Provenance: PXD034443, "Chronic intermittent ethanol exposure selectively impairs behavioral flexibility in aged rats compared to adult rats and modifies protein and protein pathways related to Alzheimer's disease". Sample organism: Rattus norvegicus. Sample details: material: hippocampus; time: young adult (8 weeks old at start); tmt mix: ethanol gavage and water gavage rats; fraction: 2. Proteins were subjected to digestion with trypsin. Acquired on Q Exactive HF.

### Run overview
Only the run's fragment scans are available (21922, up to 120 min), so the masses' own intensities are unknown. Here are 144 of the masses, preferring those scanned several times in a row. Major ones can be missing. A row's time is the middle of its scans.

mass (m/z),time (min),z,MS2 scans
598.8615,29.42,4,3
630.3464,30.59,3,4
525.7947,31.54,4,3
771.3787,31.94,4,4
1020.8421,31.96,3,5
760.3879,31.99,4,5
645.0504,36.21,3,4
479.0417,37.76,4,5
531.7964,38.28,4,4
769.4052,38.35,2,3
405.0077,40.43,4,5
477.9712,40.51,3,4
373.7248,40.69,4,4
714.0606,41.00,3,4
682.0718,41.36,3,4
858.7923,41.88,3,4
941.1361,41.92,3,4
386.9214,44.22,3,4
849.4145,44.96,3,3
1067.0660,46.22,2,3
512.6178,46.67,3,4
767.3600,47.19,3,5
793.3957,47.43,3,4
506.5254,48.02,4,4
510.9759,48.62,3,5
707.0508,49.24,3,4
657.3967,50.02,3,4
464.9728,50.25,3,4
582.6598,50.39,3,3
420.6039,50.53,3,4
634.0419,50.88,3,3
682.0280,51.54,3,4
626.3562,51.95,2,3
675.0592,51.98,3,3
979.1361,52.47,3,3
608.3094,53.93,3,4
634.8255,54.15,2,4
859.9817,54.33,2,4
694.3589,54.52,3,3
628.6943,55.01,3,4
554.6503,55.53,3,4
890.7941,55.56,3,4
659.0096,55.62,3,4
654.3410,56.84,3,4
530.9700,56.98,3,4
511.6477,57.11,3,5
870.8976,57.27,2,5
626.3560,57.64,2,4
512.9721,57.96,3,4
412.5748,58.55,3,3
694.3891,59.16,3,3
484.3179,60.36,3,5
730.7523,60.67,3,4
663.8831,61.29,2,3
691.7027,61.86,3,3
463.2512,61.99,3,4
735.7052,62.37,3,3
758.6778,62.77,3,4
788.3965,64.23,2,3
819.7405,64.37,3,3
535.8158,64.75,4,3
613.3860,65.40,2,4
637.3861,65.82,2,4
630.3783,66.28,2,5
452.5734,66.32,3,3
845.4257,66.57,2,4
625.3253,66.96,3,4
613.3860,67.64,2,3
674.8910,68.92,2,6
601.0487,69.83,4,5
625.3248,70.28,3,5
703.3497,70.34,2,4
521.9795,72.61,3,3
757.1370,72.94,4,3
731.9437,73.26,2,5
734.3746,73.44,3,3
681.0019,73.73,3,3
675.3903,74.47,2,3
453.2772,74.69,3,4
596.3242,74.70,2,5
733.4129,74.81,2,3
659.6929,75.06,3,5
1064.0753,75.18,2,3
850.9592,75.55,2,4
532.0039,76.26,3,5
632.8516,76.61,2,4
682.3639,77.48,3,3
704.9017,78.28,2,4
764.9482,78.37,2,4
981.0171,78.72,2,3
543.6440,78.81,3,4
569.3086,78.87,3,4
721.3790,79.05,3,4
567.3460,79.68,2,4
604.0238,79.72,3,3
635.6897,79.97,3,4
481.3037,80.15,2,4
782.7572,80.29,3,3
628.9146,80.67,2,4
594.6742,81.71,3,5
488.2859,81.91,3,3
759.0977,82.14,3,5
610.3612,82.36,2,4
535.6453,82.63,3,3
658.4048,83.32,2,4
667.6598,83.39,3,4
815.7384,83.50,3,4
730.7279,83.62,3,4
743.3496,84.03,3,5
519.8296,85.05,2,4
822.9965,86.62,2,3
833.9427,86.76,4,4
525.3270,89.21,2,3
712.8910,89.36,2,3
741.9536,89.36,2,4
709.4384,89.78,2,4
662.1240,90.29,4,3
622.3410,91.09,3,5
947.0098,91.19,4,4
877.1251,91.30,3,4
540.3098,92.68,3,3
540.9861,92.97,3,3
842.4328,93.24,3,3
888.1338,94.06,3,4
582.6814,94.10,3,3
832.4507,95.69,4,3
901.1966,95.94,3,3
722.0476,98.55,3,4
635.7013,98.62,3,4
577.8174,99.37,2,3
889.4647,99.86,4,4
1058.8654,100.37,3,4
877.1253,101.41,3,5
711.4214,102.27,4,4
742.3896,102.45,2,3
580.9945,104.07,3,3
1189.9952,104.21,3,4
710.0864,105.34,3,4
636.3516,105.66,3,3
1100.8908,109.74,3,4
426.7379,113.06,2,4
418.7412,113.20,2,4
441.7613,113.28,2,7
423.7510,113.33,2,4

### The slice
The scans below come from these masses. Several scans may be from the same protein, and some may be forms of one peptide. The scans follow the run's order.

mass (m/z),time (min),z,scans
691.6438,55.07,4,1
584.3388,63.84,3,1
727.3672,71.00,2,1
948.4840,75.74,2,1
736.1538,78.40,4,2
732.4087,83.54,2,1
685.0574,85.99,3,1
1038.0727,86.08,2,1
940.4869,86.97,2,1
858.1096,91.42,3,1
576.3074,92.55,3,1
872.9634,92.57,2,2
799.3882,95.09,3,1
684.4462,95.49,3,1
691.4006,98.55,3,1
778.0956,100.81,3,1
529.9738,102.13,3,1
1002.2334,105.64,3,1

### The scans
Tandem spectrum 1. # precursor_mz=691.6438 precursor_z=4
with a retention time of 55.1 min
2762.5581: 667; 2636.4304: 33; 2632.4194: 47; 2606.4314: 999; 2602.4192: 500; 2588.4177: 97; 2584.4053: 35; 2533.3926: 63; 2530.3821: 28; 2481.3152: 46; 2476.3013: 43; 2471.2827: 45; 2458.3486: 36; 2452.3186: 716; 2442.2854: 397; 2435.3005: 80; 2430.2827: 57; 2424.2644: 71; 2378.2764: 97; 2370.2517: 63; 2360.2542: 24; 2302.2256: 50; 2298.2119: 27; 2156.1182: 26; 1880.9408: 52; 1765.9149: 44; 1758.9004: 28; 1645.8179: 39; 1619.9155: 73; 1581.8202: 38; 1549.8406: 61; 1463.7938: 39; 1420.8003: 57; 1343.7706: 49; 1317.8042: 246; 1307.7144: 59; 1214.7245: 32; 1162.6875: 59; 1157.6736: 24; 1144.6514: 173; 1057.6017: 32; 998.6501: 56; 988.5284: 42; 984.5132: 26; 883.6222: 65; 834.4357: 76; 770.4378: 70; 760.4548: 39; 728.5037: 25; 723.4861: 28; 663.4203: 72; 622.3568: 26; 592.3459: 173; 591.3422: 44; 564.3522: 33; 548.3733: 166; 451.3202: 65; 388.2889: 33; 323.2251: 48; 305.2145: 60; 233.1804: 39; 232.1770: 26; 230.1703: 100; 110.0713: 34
Ions assigned: 305.2145 = tag ion; 451.3202 = y1; 883.6222 = y2; 998.6501 = y3; 1144.6514 = b4; 1214.7245 = y5; 1307.7144 = b5; 1343.7706 = y6; 1420.8003 = b6; 1549.8406 = b7; 1619.9155 = y8; 1765.9149 = b9; 1880.9408 = b10
Peptide call: (tmtpro)-YK(tmtpro)EDYIETDDK(tmtpro)K(tmtpro), 90%
Protein: Serine/threonine-protein kinase LMTK2 (Lmtk2, D3ZBH5)

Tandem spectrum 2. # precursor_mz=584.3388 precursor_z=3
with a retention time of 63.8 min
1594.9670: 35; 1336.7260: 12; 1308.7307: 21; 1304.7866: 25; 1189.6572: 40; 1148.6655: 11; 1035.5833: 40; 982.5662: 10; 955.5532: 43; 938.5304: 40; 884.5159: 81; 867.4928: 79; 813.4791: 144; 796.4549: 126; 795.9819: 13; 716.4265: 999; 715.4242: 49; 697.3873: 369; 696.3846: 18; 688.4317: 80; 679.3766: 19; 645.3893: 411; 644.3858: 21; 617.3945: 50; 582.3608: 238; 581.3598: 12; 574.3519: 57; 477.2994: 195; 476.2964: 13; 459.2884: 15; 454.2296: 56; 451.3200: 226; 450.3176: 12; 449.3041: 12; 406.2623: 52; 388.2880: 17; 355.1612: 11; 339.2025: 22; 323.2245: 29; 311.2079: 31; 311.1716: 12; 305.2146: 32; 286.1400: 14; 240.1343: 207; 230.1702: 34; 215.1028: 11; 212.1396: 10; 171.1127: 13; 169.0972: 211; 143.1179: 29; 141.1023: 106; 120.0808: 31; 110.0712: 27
Ions assigned: 141.1023 = AP-CO internal; 143.1179 = AV-CO internal; 169.0972 = AP internal; 171.1127 = AV internal; 215.1028 = VD internal; 240.1343 = APA internal; 286.1400 = AVD internal; 305.2146 = tag ion; 311.1716 = APAA internal; 339.2025 = PAAV internal; 406.2623 = b1; 449.3041 = a2; 451.3200 = y1; 454.2296 = PAAVD internal; 459.2884 = b2-H2O; 477.2994 = b2; 574.3519 = b3; 582.3608 = y2; 617.3945 = a4; 645.3893 = b4; 679.3766 = y3-H2O; 688.4317 = a5; 697.3873 = y3; 716.4265 = b5; 796.4549 = y4; 813.4791 = b6; 867.4928 = y5; 884.5159 = b7; 938.5304 = y6; 955.5532 = b8; 1035.5833 = y7
Peptide call: (tmtpro)-TAPAAPAAVDMK(tmtpro), 99%
Protein: 5'-nucleotidase domain containing 3 (Nt5dc3, D3ZAI6)

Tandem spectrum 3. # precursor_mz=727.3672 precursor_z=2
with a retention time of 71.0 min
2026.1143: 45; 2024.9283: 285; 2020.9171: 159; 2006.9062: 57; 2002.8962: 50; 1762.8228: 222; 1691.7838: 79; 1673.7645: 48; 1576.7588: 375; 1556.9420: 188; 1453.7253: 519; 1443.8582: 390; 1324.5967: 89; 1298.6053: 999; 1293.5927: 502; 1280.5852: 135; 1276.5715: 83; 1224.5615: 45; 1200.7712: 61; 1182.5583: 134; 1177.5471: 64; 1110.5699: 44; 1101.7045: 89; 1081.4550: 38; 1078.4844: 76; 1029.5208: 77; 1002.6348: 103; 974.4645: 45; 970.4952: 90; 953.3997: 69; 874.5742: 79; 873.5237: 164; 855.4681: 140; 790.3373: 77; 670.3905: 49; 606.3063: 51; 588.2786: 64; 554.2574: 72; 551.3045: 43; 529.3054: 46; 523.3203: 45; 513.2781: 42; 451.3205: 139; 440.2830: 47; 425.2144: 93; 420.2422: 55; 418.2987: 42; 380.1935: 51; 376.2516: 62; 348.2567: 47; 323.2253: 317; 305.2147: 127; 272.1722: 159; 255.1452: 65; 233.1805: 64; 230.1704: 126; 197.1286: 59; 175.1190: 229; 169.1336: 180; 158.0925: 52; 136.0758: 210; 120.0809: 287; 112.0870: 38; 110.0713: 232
Ions assigned: 112.0870 = Imm-R-NH3; 120.0809 = Imm-F; 136.0758 = Imm-Y; 158.0925 = y1-NH3; 175.1190 = y1; 305.2147 = tag ion; 348.2567 = a1; 376.2516 = b1; 425.2144 = y3; 523.3203 = b2; 554.2574 = y4; 670.3905 = b3; 1029.5208 = b6; 1078.4844 = y8; 1453.7253 = prec
Peptide call: (tmtpro)-AFFTEEYSR, 90%
Protein: Dedicator of cytokinesis 2 (Dock2, A0A8I5ZRT6)

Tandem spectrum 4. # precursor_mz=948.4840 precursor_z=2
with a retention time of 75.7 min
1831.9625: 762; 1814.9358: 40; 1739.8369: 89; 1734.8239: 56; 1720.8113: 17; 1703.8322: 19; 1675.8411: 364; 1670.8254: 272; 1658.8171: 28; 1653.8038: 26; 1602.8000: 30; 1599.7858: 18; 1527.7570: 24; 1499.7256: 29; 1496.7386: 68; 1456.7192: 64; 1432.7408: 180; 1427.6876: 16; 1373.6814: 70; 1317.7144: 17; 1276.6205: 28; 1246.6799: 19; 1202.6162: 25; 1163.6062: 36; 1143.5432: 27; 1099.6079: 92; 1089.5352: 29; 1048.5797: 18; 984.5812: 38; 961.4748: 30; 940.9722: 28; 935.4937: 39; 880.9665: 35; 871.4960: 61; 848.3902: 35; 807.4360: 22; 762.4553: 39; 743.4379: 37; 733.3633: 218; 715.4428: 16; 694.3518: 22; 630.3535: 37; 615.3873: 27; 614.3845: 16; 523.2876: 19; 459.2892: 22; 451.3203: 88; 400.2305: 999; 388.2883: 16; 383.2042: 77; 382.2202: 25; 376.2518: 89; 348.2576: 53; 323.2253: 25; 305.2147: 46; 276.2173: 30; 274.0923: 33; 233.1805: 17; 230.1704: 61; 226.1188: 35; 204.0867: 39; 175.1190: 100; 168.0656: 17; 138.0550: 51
Ions assigned: 175.1190 = y1; 305.2147 = tag ion; 348.2576 = a1; 376.2518 = b1; 382.2202 = y3-H2O; 383.2042 = y3-NH3; 400.2305 = y3; 459.2892 = b2-CH4SO; 523.2876 = b2; 630.3535 = b4-CH4SO; 694.3518 = b4; 733.3633 = y6; 743.4379 = b5-CH4SO; 807.4360 = b5; 848.3902 = y7; 871.4960 = b6-CH4SO; 935.4937 = b6; 961.4748 = y8; 984.5812 = b7-CH4SO; 1048.5797 = b7; 1089.5352 = y9; 1099.6079 = b8-CH4SO; 1163.6062 = b8; 1202.6162 = y10; 1246.6799 = b9-CH4SO; 1317.7144 = b10-CH4SO; 1373.6814 = y12; 1432.7408 = b11-CH4SO; 1456.7192 = y13-CH4SO; 1496.7386 = b11; 1703.8322 = b13-H2O
Peptide call: (tmtpro)-AM(ox)GNLQIDFADPQR, 99%
Protein: Guanine nucleotide-binding protein G(i) subunit alpha-2 (Gnai2, P04897)

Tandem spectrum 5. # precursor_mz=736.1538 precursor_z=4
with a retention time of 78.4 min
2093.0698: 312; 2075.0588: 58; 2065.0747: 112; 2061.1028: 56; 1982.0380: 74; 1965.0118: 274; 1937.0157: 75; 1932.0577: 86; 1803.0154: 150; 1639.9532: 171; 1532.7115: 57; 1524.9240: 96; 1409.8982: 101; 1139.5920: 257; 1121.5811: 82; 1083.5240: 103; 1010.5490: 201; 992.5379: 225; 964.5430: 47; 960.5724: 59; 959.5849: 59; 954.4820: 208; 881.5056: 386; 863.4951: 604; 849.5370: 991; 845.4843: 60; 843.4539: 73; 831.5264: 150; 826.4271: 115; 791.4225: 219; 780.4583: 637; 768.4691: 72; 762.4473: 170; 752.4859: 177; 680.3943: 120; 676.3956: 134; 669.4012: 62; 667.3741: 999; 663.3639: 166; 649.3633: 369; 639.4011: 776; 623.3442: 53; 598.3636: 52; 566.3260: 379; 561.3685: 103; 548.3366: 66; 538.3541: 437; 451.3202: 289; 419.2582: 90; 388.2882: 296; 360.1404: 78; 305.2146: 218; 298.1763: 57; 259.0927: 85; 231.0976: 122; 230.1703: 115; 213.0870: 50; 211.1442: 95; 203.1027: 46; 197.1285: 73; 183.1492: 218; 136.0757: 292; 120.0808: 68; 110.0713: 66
Ions assigned: 120.0808 = Imm-F; 136.0757 = Imm-Y; 183.1492 = PL-CO internal; 203.1027 = TE-CO internal; 211.1442 = PL internal; 213.0870 = TE-H2O internal; 231.0976 = TE internal; 259.0927 = EE internal; 305.2146 = tag ion; 360.1404 = TEE internal; 419.2582 = b2; 451.3202 = y1; 538.3541 = y2; 548.3366 = DK(tmtpro) internal; 561.3685 = K(tmtpro)Q internal; 566.3260 = b3; 639.4011 = y3; 649.3633 = b4-H2O; 663.3639 = DDK(tmtpro) internal; 667.3741 = b4; 676.3956 = DK(tmtpro)Q internal; 752.4859 = y4; 762.4473 = b5-H2O; 780.4583 = b5; 791.4225 = DDK(tmtpro)Q internal; 826.4271 = YDDK(tmtpro) internal; 831.5264 = y5-H2O; 849.5370 = y5; 863.4951 = b6-H2O; 881.5056 = b6; 959.5849 = y6-H2O; 960.5724 = y6-NH3; 992.5379 = b7-H2O; 1010.5490 = b7; 1121.5811 = b8-H2O; 1139.5920 = b8; 1409.8982 = y7; 1524.9240 = y8; 1532.7115 = b11; 1639.9532 = y9; 1803.0154 = y10; 1932.0577 = y11; 1937.0157 = a12; 1965.0118 = b12; 2061.1028 = y12; 2065.0747 = a13; 2075.0588 = b13-H2O; 2093.0698 = b13
Peptide call: (tmtpro)-GGFTLTEEYDDK(tmtpro)QPLTSK(tmtpro), 99%
Protein: a variant or close relative of Sodium/calcium exchanger 1 (Slc8a1, Q01728)

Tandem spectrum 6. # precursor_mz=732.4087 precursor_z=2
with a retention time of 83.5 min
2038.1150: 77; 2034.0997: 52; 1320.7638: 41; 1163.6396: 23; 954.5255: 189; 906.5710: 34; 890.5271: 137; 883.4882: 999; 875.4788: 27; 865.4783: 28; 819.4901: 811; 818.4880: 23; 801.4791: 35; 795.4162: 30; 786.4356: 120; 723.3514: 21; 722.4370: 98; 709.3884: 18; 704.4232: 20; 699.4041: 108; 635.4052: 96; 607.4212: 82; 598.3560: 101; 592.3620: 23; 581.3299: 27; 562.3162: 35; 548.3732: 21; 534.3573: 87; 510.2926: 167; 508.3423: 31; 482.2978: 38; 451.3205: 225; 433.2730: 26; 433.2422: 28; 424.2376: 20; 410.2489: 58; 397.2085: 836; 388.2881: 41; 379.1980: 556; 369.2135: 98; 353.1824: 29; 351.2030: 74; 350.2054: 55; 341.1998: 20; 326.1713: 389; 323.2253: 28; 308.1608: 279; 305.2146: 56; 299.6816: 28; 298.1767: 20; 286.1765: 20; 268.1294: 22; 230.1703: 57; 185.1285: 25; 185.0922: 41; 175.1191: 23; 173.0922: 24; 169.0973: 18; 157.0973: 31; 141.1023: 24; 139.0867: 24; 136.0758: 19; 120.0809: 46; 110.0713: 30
Ions assigned: -
Peptide call: unknown

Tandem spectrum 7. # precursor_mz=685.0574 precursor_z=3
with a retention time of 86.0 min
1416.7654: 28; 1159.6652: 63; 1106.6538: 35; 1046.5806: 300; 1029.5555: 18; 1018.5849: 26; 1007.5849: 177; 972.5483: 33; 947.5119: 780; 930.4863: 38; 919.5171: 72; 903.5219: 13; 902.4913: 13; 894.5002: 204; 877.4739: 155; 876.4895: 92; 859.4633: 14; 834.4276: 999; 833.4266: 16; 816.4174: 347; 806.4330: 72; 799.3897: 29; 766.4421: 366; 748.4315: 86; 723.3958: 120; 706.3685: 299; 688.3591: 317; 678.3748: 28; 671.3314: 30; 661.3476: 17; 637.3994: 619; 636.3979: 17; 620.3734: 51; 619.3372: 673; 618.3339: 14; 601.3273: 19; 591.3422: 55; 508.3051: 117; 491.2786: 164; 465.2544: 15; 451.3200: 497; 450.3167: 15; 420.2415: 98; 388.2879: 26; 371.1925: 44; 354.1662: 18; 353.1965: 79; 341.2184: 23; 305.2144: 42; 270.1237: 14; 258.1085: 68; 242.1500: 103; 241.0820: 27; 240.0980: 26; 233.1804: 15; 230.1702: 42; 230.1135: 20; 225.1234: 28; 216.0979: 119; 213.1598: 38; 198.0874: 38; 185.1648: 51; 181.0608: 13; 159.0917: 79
Ions assigned: 159.0917 = Imm-W; 185.1648 = LV-CO internal; 198.0874 = QS-H2O internal; 213.1598 = LV internal; 216.0979 = QS internal; 230.1135 = QE-CO internal; 240.0980 = QE-H2O internal; 242.1500 = QL internal; 258.1085 = QE internal; 305.2144 = tag ion; 341.2184 = QLV internal; 371.1925 = LQE internal; 420.2415 = b1; 451.3200 = y1; 491.2786 = b2; 591.3422 = a3; 601.3273 = b3-H2O; 619.3372 = b3; 620.3734 = y2-NH3; 637.3994 = y2; 678.3748 = a4; 688.3591 = b4-H2O; 706.3685 = b4; 748.4315 = y3-H2O; 766.4421 = y3; 806.4330 = a5; 816.4174 = b5-H2O; 834.4276 = b5; 876.4895 = y4-H2O; 877.4739 = y4-NH3; 894.5002 = y4; 919.5171 = a6; 930.4863 = b6-NH3; 947.5119 = b6; 1007.5849 = y5; 1018.5849 = a7; 1029.5555 = b7-NH3; 1046.5806 = b7; 1106.6538 = y6; 1159.6652 = b8; 1416.7654 = b10
Peptide call: (tmtpro)-DAQSQLVLQEWK(tmtpro), 99%
Protein: 5'-nucleotidase domain containing 3 (Nt5dc3, D3ZAI6)

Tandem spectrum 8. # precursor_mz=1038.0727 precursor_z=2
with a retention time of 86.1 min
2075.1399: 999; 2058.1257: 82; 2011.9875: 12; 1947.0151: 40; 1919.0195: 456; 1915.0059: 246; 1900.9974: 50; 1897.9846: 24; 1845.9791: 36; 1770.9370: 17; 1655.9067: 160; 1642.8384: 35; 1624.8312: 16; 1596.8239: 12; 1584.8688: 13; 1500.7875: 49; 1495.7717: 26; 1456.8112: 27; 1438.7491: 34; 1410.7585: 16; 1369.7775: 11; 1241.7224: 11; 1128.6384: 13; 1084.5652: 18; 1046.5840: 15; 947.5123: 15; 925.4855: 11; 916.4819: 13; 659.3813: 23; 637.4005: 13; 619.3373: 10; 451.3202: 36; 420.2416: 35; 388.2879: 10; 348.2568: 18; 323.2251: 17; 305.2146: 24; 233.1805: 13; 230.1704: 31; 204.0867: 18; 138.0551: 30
Against scan 7, the neutral mass is about 21.98 Da heavier. The peaks in common include scan 7's b1, b3, b6, b7, y1 and y2. Shifted by that mass: scan 7's b10 to 1438.7491, y4 to 916.4819, y6 to 1128.6384.
Ions assigned: 305.2146 = tag ion; 420.2416 = b1; 451.3202 = y1; 619.3373 = b3; 637.4005 = y2; 916.4819 = y4; 947.5123 = b6; 1046.5840 = b7; 1128.6384 = y6; 1241.7224 = y7; 1369.7775 = y8; 1410.7585 = a10; 1438.7491 = b10; 1456.8112 = y9; 1584.8688 = y10; 1596.8239 = a11; 1624.8312 = b11; 1655.9067 = y11; 2075.1399 = prec
Peptide call: (tmtpro)-DAQSQLVLQEWK(tmtpro) with a sodium ion in place of a proton (+21.982 Da); the site is not settled, 90%
Protein: 5'-nucleotidase domain containing 3 (Nt5dc3, D3ZAI6)

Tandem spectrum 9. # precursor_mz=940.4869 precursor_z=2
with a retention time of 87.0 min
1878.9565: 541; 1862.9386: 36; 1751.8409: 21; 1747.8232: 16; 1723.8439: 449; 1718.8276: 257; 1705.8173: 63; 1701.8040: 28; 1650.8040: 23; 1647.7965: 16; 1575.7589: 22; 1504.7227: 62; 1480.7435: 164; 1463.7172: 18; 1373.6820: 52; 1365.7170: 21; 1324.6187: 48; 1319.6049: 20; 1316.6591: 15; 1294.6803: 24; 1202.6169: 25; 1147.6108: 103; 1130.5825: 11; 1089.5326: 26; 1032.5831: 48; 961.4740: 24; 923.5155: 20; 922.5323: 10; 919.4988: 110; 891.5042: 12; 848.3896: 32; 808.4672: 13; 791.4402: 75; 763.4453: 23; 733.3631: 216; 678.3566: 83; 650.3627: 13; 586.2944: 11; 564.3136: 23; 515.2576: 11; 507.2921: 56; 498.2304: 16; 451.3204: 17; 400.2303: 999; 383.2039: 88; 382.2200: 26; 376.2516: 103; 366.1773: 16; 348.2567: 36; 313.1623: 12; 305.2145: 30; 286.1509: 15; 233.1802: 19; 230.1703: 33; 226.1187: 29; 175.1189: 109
Compared with scan 4, this peptide measures about 15.99 Da lighter. Shared peaks include scan 4's y1, y3, y6, y7, y8, y9, y10 and y12. Shifted by that mass: that scan's b2 to 507.2921, b4 to 678.3566, b5 to 791.4402, b6 to 919.4988, b7 to 1032.5831.
Ions assigned: 175.1189 = y1; 226.1187 = PQ internal; 286.1509 = y2-NH3; 305.2145 = tag ion; 348.2567 = a1; 376.2516 = b1; 382.2200 = y3-H2O; 383.2039 = y3-NH3; 400.2303 = y3; 498.2304 = y4-NH3; 507.2921 = b2; 515.2576 = y4; 564.3136 = b3; 586.2944 = y5; 650.3627 = a4; 678.3566 = b4; 733.3631 = y6; 763.4453 = a5; 791.4402 = b5; 848.3896 = y7; 891.5042 = a6; 919.4988 = b6; 961.4740 = y8; 1032.5831 = b7; 1089.5326 = y9; 1130.5825 = b8-NH3; 1147.6108 = b8; 1202.6169 = y10; 1294.6803 = b9; 1316.6591 = y11; 1365.7170 = b10; 1373.6820 = y12; 1463.7172 = b11-NH3; 1480.7435 = b11; 1504.7227 = y13
Peptide call: (tmtpro)-AMGNLQIDFADPQR, 99%
Protein: Guanine nucleotide-binding protein G(i) subunit alpha-2 (Gnai2, P04897)

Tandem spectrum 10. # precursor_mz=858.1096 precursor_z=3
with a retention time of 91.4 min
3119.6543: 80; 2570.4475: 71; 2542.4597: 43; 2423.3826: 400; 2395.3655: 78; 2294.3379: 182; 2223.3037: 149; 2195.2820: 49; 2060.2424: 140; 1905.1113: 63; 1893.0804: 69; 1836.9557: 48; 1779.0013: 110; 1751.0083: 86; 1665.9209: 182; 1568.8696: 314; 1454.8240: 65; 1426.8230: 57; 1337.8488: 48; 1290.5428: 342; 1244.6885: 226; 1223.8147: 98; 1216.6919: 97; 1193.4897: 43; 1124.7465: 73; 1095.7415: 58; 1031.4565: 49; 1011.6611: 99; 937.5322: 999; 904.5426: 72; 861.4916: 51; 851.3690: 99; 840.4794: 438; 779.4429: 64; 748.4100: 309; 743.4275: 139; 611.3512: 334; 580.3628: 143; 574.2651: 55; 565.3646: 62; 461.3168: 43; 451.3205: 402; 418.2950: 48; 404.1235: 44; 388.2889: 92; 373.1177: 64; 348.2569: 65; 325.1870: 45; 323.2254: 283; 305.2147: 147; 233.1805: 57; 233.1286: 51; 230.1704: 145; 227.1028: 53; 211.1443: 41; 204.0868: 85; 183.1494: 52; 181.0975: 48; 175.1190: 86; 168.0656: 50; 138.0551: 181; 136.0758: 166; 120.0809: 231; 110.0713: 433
Ions assigned: 136.0758 = Imm-Y; 305.2147 = tag ion; 373.1177 = b3-NH3; 451.3205 = y1; 574.2651 = b5; 580.3628 = y2; 743.4275 = y3; 840.4794 = y4; 851.3690 = b7; 937.5322 = y5; 1031.4565 = b9-H2O
Peptide call: QNM(ox)AIYNPTMGVSVLPPYEK(tmtpro), 90%
Protein: Nectin-1 (Nectin1, A6J3U6)

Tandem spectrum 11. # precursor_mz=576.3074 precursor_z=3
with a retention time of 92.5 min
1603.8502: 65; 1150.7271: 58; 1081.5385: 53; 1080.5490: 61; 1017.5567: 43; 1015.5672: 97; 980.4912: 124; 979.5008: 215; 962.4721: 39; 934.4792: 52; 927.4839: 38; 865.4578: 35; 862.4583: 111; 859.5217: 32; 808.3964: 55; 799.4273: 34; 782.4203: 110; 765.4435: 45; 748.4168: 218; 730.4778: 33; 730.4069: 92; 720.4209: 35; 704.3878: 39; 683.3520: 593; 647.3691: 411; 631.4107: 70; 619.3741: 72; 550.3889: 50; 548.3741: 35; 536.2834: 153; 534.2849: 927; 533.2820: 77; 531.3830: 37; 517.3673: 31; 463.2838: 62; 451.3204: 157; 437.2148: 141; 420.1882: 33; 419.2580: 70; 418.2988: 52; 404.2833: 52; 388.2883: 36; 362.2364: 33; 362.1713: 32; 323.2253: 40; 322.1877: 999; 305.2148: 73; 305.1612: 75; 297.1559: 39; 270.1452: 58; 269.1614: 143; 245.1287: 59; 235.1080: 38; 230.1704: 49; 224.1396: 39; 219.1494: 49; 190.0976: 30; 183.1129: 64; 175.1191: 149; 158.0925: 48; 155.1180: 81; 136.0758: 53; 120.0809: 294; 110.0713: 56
Ions assigned: 120.0809 = Imm-F; 155.1180 = T(-h2o)V-CO internal; 158.0925 = y1-NH3; 175.1191 = y1; 183.1129 = T(-h2o)V internal; 297.1559 = NT(-h2o)V internal; 305.1612 = y2-NH3; 305.2148 = tag ion; 322.1877 = y2; 362.1713 = FVD internal; 362.2364 = b1; 419.2580 = b2; 420.1882 = y3-NH3; 437.2148 = y3; 534.2849 = b3; 536.2834 = y4; 619.3741 = a4; 647.3691 = b4; 683.3520 = y5; 720.4209 = a5; 730.4069 = b5-H2O; 748.4168 = b5; 782.4203 = y6; 862.4583 = b6; 865.4578 = y7; 927.4839 = b7-H2O; 962.4721 = y8-NH3; 979.5008 = y8; 1080.5490 = y9
Peptide call: (tmtpro)-GGDLTNT(-h2o)VFVDFR, 90%
Protein: Sodium/calcium exchanger 1 (Slc8a1, Q01728)

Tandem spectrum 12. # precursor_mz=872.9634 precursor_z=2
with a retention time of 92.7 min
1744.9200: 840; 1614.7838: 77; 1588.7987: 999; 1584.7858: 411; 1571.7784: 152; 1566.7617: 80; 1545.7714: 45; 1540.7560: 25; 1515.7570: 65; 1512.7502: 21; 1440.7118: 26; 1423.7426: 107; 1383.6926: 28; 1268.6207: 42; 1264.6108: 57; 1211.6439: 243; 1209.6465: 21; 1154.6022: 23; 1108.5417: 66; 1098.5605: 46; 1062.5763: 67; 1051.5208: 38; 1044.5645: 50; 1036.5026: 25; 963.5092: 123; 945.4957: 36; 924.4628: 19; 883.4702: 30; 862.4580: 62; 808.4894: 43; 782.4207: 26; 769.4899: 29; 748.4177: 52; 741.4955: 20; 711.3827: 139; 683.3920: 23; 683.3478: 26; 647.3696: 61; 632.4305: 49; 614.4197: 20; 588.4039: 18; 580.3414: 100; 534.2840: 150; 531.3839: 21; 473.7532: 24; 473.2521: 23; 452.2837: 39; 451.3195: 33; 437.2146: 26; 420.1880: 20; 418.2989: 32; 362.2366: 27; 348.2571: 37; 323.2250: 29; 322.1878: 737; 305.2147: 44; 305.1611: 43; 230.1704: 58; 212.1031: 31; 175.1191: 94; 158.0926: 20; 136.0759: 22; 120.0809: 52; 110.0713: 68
Relative to scan 11, the neutral mass is about 18.01 Da heavier. Shared peaks include scan 11's b4, b5, b6, y1, y2, y3, y5 and y6. Shifted by that mass: that scan's y7 to 883.4702, y9 to 1098.5605.
Ions assigned: 120.0809 = Imm-F; 158.0926 = y1-NH3; 175.1191 = y1; 305.1611 = y2-NH3; 305.2147 = tag ion; 322.1878 = y2; 362.2366 = b1; 420.1880 = y3-NH3; 437.2146 = y3; 534.2840 = b3; 647.3696 = b4; 683.3478 = y5; 748.4177 = b5; 782.4207 = y6; 862.4580 = b6; 883.4702 = y7; 945.4957 = b7-H2O; 963.5092 = b7; 1044.5645 = b8-H2O; 1062.5763 = b8; 1098.5605 = y9; 1209.6465 = b9; 1211.6439 = y10; 1383.6926 = y12; 1423.7426 = b11; 1744.9200 = prec
Peptide call: (tmtpro)-GGDLTNTVFVDFR, 99%
Protein: Sodium/calcium exchanger 1 (Slc8a1, Q01728)

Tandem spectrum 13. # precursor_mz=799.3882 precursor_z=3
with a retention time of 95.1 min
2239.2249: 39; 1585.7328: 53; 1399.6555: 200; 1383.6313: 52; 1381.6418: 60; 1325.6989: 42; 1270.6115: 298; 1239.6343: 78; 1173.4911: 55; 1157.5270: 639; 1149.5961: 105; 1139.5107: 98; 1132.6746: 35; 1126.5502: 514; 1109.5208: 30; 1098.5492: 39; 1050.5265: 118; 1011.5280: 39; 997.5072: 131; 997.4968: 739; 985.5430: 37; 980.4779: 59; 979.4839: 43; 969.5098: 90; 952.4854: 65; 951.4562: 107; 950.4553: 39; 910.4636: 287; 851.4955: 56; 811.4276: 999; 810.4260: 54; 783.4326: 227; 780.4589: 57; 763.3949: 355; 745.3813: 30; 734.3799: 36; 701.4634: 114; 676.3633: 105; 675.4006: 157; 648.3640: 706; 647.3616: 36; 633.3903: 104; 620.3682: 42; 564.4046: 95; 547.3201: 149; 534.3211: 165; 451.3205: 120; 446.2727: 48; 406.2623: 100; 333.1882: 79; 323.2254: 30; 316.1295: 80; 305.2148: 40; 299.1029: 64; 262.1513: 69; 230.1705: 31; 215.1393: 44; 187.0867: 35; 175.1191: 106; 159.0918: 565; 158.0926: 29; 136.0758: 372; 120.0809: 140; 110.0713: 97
Ions assigned: 120.0809 = Imm-F; 136.0758 = Imm-Y; 158.0926 = y1-NH3; 159.0918 = Imm-W; 175.1191 = y1; 215.1393 = TL internal; 262.1513 = y2; 305.2148 = tag ion; 316.1295 = WE internal; 333.1882 = y3; 406.2623 = b1; 446.2727 = y4; 534.3211 = b2; 547.3201 = y5; 620.3682 = a3; 648.3640 = b3; 676.3633 = y6; 745.3813 = y7-H2O; 763.3949 = y7; 783.4326 = a4; 811.4276 = b4; 910.4636 = y8; 969.5098 = a5; 980.4779 = b5-NH3; 997.4968 = y9; 997.5072 = b5; 1098.5492 = a6; 1109.5208 = b6-NH3; 1126.5502 = b6; 1139.5107 = y10-H2O; 1157.5270 = y10; 1239.6343 = b7; 1270.6115 = y11; 1381.6418 = b8-H2O; 1399.6555 = b8; 1585.7328 = y13
Peptide call: (tmtpro)-TQNYWEIC(cam)SFSETLASR, 99%
Protein: Inactive phospholipase C-like protein 1 (Plcl1, Q62688)

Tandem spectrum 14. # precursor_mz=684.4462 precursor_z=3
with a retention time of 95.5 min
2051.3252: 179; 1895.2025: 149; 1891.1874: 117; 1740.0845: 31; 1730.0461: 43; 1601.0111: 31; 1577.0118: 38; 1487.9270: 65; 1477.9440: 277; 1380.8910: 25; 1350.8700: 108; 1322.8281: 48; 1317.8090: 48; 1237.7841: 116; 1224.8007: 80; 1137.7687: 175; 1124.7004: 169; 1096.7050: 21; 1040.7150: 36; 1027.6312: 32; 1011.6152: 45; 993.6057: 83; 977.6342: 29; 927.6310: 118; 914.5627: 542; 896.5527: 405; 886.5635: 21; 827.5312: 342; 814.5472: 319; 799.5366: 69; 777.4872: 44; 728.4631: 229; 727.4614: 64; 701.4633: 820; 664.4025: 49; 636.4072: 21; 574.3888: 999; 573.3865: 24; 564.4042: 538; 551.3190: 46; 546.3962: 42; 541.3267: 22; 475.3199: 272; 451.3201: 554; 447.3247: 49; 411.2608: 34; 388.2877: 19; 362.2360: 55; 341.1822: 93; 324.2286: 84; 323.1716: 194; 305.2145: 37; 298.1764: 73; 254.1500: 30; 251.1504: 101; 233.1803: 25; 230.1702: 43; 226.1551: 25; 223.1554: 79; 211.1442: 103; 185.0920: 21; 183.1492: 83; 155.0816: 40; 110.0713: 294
Ions assigned: 110.0713 = Imm-H; 155.0816 = PG internal; 183.1492 = PL-CO internal; 185.0920 = SP internal; 211.1442 = PL internal; 223.1554 = LH-CO internal; 251.1504 = LH internal; 254.1500 = VPG internal; 298.1764 = SPL internal; 305.2145 = tag ion; 324.2286 = PLL internal; 341.1822 = PGVS internal; 362.2360 = b1; 411.2608 = SPLL internal; 447.3247 = a2; 451.3201 = y1; 475.3199 = b2; 546.3962 = a3; 551.3190 = PGVSPL internal; 564.4042 = y2; 574.3888 = b3; 701.4633 = y3; 728.4631 = b5; 799.5366 = a6; 814.5472 = y4; 827.5312 = b6; 886.5635 = a7; 896.5527 = b7-H2O; 914.5627 = b7; 927.6310 = y5; 993.6057 = b8-H2O; 1011.6152 = b8; 1040.7150 = y6; 1096.7050 = a9; 1124.7004 = b9; 1137.7687 = y7; 1224.8007 = y8; 1237.7841 = b10; 1350.8700 = b11; 1380.8910 = y10; 1477.9440 = y11; 1487.9270 = b12; 1577.0118 = y12; 1601.0111 = b13; 2051.3252 = prec
Peptide call: (tmtpro)-GIVPGVSPLLLHIK(tmtpro), 99%
Protein: Inactive phospholipase C-like protein 1 (Plcl1, Q62688)

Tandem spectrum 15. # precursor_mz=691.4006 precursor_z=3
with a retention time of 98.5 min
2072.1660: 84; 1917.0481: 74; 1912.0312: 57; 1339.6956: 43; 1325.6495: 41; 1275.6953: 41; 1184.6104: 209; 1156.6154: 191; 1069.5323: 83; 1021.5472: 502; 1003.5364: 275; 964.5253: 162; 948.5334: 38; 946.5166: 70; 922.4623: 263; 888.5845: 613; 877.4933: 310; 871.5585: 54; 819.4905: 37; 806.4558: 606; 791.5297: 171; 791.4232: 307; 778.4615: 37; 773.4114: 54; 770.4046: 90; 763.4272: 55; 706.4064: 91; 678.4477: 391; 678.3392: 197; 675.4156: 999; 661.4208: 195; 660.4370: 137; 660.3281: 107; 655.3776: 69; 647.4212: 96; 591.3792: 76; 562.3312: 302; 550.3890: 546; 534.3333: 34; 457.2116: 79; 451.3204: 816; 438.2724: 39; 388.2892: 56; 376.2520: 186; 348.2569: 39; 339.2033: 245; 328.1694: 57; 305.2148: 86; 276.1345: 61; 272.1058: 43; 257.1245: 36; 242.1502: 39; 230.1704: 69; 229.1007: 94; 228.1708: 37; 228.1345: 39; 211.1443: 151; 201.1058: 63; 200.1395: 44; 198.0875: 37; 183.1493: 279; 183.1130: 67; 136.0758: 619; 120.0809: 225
Ions assigned: 136.0758 = Imm-Y; 183.1493 = PL-CO internal; 200.1395 = QV-CO internal; 211.1443 = PL internal; 228.1345 = QV internal; 242.1502 = LQ internal; 305.2148 = tag ion; 339.2033 = PLQ internal; 348.2569 = a1; 376.2520 = b1; 438.2724 = PLQV internal; 451.3204 = y1; 534.3333 = a2; 550.3890 = y2; 562.3312 = b2; 647.4212 = a3; 660.4370 = y3-H2O; 661.4208 = y3-NH3; 675.4156 = b3; 678.4477 = y3; 778.4615 = a4; 791.5297 = y4; 806.4558 = b4; 871.5585 = y5-NH3; 877.4933 = b5; 888.5845 = y5; 946.5166 = b6-H2O; 964.5253 = b6; 1003.5364 = b7-H2O; 1021.5472 = b7; 1156.6154 = a8; 1184.6104 = b8
Peptide call: (tmtpro)-AWLMASGYPLQVK(tmtpro), 99%
Protein: Splicing factor, arginine/serine-rich 14 (Predicted) (Sugp2, A6KA71)

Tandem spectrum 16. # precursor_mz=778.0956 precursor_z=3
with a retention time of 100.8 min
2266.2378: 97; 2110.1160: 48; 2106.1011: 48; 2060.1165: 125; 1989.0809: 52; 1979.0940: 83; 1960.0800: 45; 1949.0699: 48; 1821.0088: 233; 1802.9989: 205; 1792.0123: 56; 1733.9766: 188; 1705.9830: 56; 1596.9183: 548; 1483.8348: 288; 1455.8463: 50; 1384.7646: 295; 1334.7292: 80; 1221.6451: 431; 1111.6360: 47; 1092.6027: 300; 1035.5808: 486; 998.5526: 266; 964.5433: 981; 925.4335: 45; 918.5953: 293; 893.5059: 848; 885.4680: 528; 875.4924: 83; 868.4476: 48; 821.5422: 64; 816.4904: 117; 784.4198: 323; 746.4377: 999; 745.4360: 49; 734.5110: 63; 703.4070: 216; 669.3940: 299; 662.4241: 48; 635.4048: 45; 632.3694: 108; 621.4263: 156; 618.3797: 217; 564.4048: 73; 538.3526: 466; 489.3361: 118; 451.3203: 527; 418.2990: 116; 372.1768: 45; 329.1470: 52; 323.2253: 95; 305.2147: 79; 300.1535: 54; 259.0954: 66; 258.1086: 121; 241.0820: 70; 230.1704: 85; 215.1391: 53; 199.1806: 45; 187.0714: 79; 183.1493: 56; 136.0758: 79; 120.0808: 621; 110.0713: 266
Ions assigned: 120.0808 = Imm-F; 187.0714 = GE internal; 215.1391 = IT internal; 258.1086 = EQ internal; 300.1535 = GEI internal; 305.2147 = tag ion; 329.1470 = AEQ internal; 418.2990 = b1; 451.3203 = y1; 489.3361 = b2; 538.3526 = y2; 618.3797 = b3; 669.3940 = y3; 746.4377 = b4; 784.4198 = y4; 868.4476 = y5-NH3; 875.4924 = b5-H2O; 885.4680 = y5; 893.5059 = b5; 964.5433 = b6; 998.5526 = y6; 1035.5808 = b7; 1092.6027 = b8; 1111.6360 = y7; 1221.6451 = b9; 1334.7292 = b10
Peptide call: (tmtpro)-LAEQFAAGEIITDMSK(tmtpro), 99%
Protein: non-specific serine/threonine protein kinase (Vrk1, A0A8I5XW39)

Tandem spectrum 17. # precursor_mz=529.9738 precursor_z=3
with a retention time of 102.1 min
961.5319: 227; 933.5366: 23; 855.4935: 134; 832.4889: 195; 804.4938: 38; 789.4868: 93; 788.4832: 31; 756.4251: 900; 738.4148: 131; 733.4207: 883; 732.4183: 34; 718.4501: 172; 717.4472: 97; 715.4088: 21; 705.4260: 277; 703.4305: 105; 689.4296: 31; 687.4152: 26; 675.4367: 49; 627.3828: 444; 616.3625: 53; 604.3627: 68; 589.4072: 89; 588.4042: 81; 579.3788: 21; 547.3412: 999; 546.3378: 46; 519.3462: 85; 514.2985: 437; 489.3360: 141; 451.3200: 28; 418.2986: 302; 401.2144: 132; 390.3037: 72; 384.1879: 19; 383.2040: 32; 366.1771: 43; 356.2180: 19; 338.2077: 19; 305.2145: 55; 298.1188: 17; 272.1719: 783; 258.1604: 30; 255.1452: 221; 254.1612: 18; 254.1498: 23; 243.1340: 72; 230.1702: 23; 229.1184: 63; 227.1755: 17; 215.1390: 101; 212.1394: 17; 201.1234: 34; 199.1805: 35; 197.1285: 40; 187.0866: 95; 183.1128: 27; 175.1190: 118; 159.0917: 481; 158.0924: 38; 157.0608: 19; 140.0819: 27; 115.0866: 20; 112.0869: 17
Ions assigned: 112.0869 = Imm-R-NH3; 158.0924 = y1-NH3; 159.0917 = Imm-W; 175.1190 = y1; 199.1805 = II-CO internal; 201.1234 = VE-CO internal; 215.1390 = EI-CO internal; 227.1755 = II internal; 229.1184 = VE internal; 243.1340 = EI internal; 254.1612 = y2-H2O; 255.1452 = y2-NH3; 272.1719 = y2; 305.2145 = tag ion; 338.2077 = EII-H2O internal; 356.2180 = EII internal; 383.2040 = y3-H2O; 384.1879 = y3-NH3; 390.3037 = a1; 401.2144 = y3; 418.2986 = b1; 514.2985 = y4; 519.3462 = a2; 547.3412 = b2; 627.3828 = y5; 705.4260 = a3; 715.4088 = b3-H2O; 733.4207 = b3; 738.4148 = y6-H2O; 756.4251 = y6; 804.4938 = a4; 832.4889 = b4; 855.4935 = y7; 933.5366 = a5; 961.5319 = b5
Peptide call: (tmtpro)-LEWVEIIEPR, 99%
Protein: Rho GTPase-activating protein 39 (Arhgap39, A6HSD4)

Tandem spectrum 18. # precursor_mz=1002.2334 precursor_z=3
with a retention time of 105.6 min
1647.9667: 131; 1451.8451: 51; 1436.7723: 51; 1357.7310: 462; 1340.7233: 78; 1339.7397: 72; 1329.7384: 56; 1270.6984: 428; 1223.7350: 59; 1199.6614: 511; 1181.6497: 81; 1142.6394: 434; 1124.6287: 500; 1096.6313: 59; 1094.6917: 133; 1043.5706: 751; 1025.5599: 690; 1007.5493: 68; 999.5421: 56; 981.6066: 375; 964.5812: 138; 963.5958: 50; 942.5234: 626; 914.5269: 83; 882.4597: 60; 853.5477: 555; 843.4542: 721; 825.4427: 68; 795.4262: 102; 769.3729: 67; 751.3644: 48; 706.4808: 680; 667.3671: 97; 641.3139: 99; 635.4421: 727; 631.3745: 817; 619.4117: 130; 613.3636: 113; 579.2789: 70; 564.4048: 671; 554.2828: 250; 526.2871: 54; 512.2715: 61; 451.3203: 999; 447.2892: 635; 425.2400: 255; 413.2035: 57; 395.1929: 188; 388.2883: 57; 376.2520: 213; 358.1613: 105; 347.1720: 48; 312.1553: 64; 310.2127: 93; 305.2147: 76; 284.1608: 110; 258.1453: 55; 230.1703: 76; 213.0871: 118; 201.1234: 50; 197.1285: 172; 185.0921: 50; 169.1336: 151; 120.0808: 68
Ions assigned: 120.0808 = Imm-F; 169.1336 = PV-CO internal; 185.0921 = PS internal; 197.1285 = PV internal; 201.1234 = VT internal; 213.0871 = PD internal; 258.1453 = TVG internal; 284.1608 = SPV internal; 305.2147 = tag ion; 310.2127 = PVL internal; 312.1553 = PDV internal; 347.1720 = QFA internal; 358.1613 = LDE internal; 376.2520 = b1; 413.2035 = PDVT internal; 425.2400 = PVLD internal; 447.2892 = b2; 451.3203 = y1; 512.2715 = PDVTV internal; 554.2828 = PVLDE internal; 564.4048 = y2; 613.3636 = b4-H2O; 631.3745 = b4; 635.4421 = y3; 667.3671 = PVLDEI internal; 706.4808 = y4; 825.4427 = b6-H2O; 843.4542 = b6; 853.5477 = y5; 914.5269 = a7; 942.5234 = b7; 964.5812 = y6-NH3; 981.6066 = y6; 1025.5599 = b8-H2O; 1043.5706 = b8; 1094.6917 = y7; 1124.6287 = b9-H2O; 1142.6394 = b9; 1181.6497 = b10-H2O; 1199.6614 = b10; 1223.7350 = y8; 1270.6984 = b11; 1329.7384 = a12; 1357.7310 = b12; 1436.7723 = b13-H2O; 1451.8451 = y10; 1647.9667 = y12
Peptide call: (tmtpro)-AAPSPDVTVGASPVLDEIQFAALK(tmtpro), 99%
Protein: Splicing factor, arginine/serine-rich 14 (Predicted) (Sugp2, A6KA71)

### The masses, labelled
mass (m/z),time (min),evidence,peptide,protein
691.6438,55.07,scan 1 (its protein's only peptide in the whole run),(tmtpro)-YK(tmtpro)EDYIETDDK(tmtpro)K(tmtpro),Lmtk2 (rests on one peptide)
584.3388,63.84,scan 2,(tmtpro)-TAPAAPAAVDMK(tmtpro),Nt5dc3
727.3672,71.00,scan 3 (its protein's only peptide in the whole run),(tmtpro)-AFFTEEYSR,Dock2 (rests on one peptide)
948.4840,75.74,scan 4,(tmtpro)-AM(ox)GNLQIDFADPQR,Gnai2
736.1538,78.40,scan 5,(tmtpro)-GGFTLTEEYDDK(tmtpro)QPLTSK(tmtpro),a variant or close relative of Slc8a1
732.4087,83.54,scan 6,not assigned,-
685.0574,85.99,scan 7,(tmtpro)-DAQSQLVLQEWK(tmtpro),Nt5dc3
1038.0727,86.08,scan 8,(tmtpro)-DAQSQLVLQEWK(tmtpro) + a sodium ion in place of a proton (+21.982 Da) (site open),Nt5dc3
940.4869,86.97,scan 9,(tmtpro)-AMGNLQIDFADPQR,Gnai2
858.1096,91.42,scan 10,QNM(ox)AIYNPTMGVSVLPPYEK(tmtpro),Nectin1
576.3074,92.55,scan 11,(tmtpro)-GGDLTNT(-h2o)VFVDFR,Slc8a1
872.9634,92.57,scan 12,(tmtpro)-GGDLTNTVFVDFR,Slc8a1
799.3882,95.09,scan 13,(tmtpro)-TQNYWEIC(cam)SFSETLASR,Plcl1
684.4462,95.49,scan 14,(tmtpro)-GIVPGVSPLLLHIK(tmtpro),Plcl1
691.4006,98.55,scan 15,(tmtpro)-AWLMASGYPLQVK(tmtpro),Sugp2
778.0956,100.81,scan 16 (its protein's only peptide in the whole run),(tmtpro)-LAEQFAAGEIITDMSK(tmtpro),Vrk1 (rests on one peptide)
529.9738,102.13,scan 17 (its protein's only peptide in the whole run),(tmtpro)-LEWVEIIEPR,Arhgap39 (rests on one peptide)
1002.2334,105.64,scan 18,(tmtpro)-AAPSPDVTVGASPVLDEIQFAALK(tmtpro),Sugp2

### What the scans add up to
- Scans 2, 7 and 8: 2 peptides of 5'-nucleotidase domain containing 3 (Nt5dc3, D3ZAI6). These scans cover residues 41-52 and 445-456 of its 546 residues.
- Scans 5, 11 and 12: 2 peptides of Sodium/calcium exchanger 1 (Slc8a1, Q01728) or of its close relatives.
- Scans 13 and 14: 2 peptides of Inactive phospholipase C-like protein 1 (Plcl1, Q62688). These scans cover residues 607-623 and 714-727 of its 1096 residues.
- Scans 15 and 18: 2 peptides of Splicing factor, arginine/serine-rich 14 (Predicted) (Sugp2, A6KA71). These scans cover residues 264-287 and 523-535 of its 1068 residues.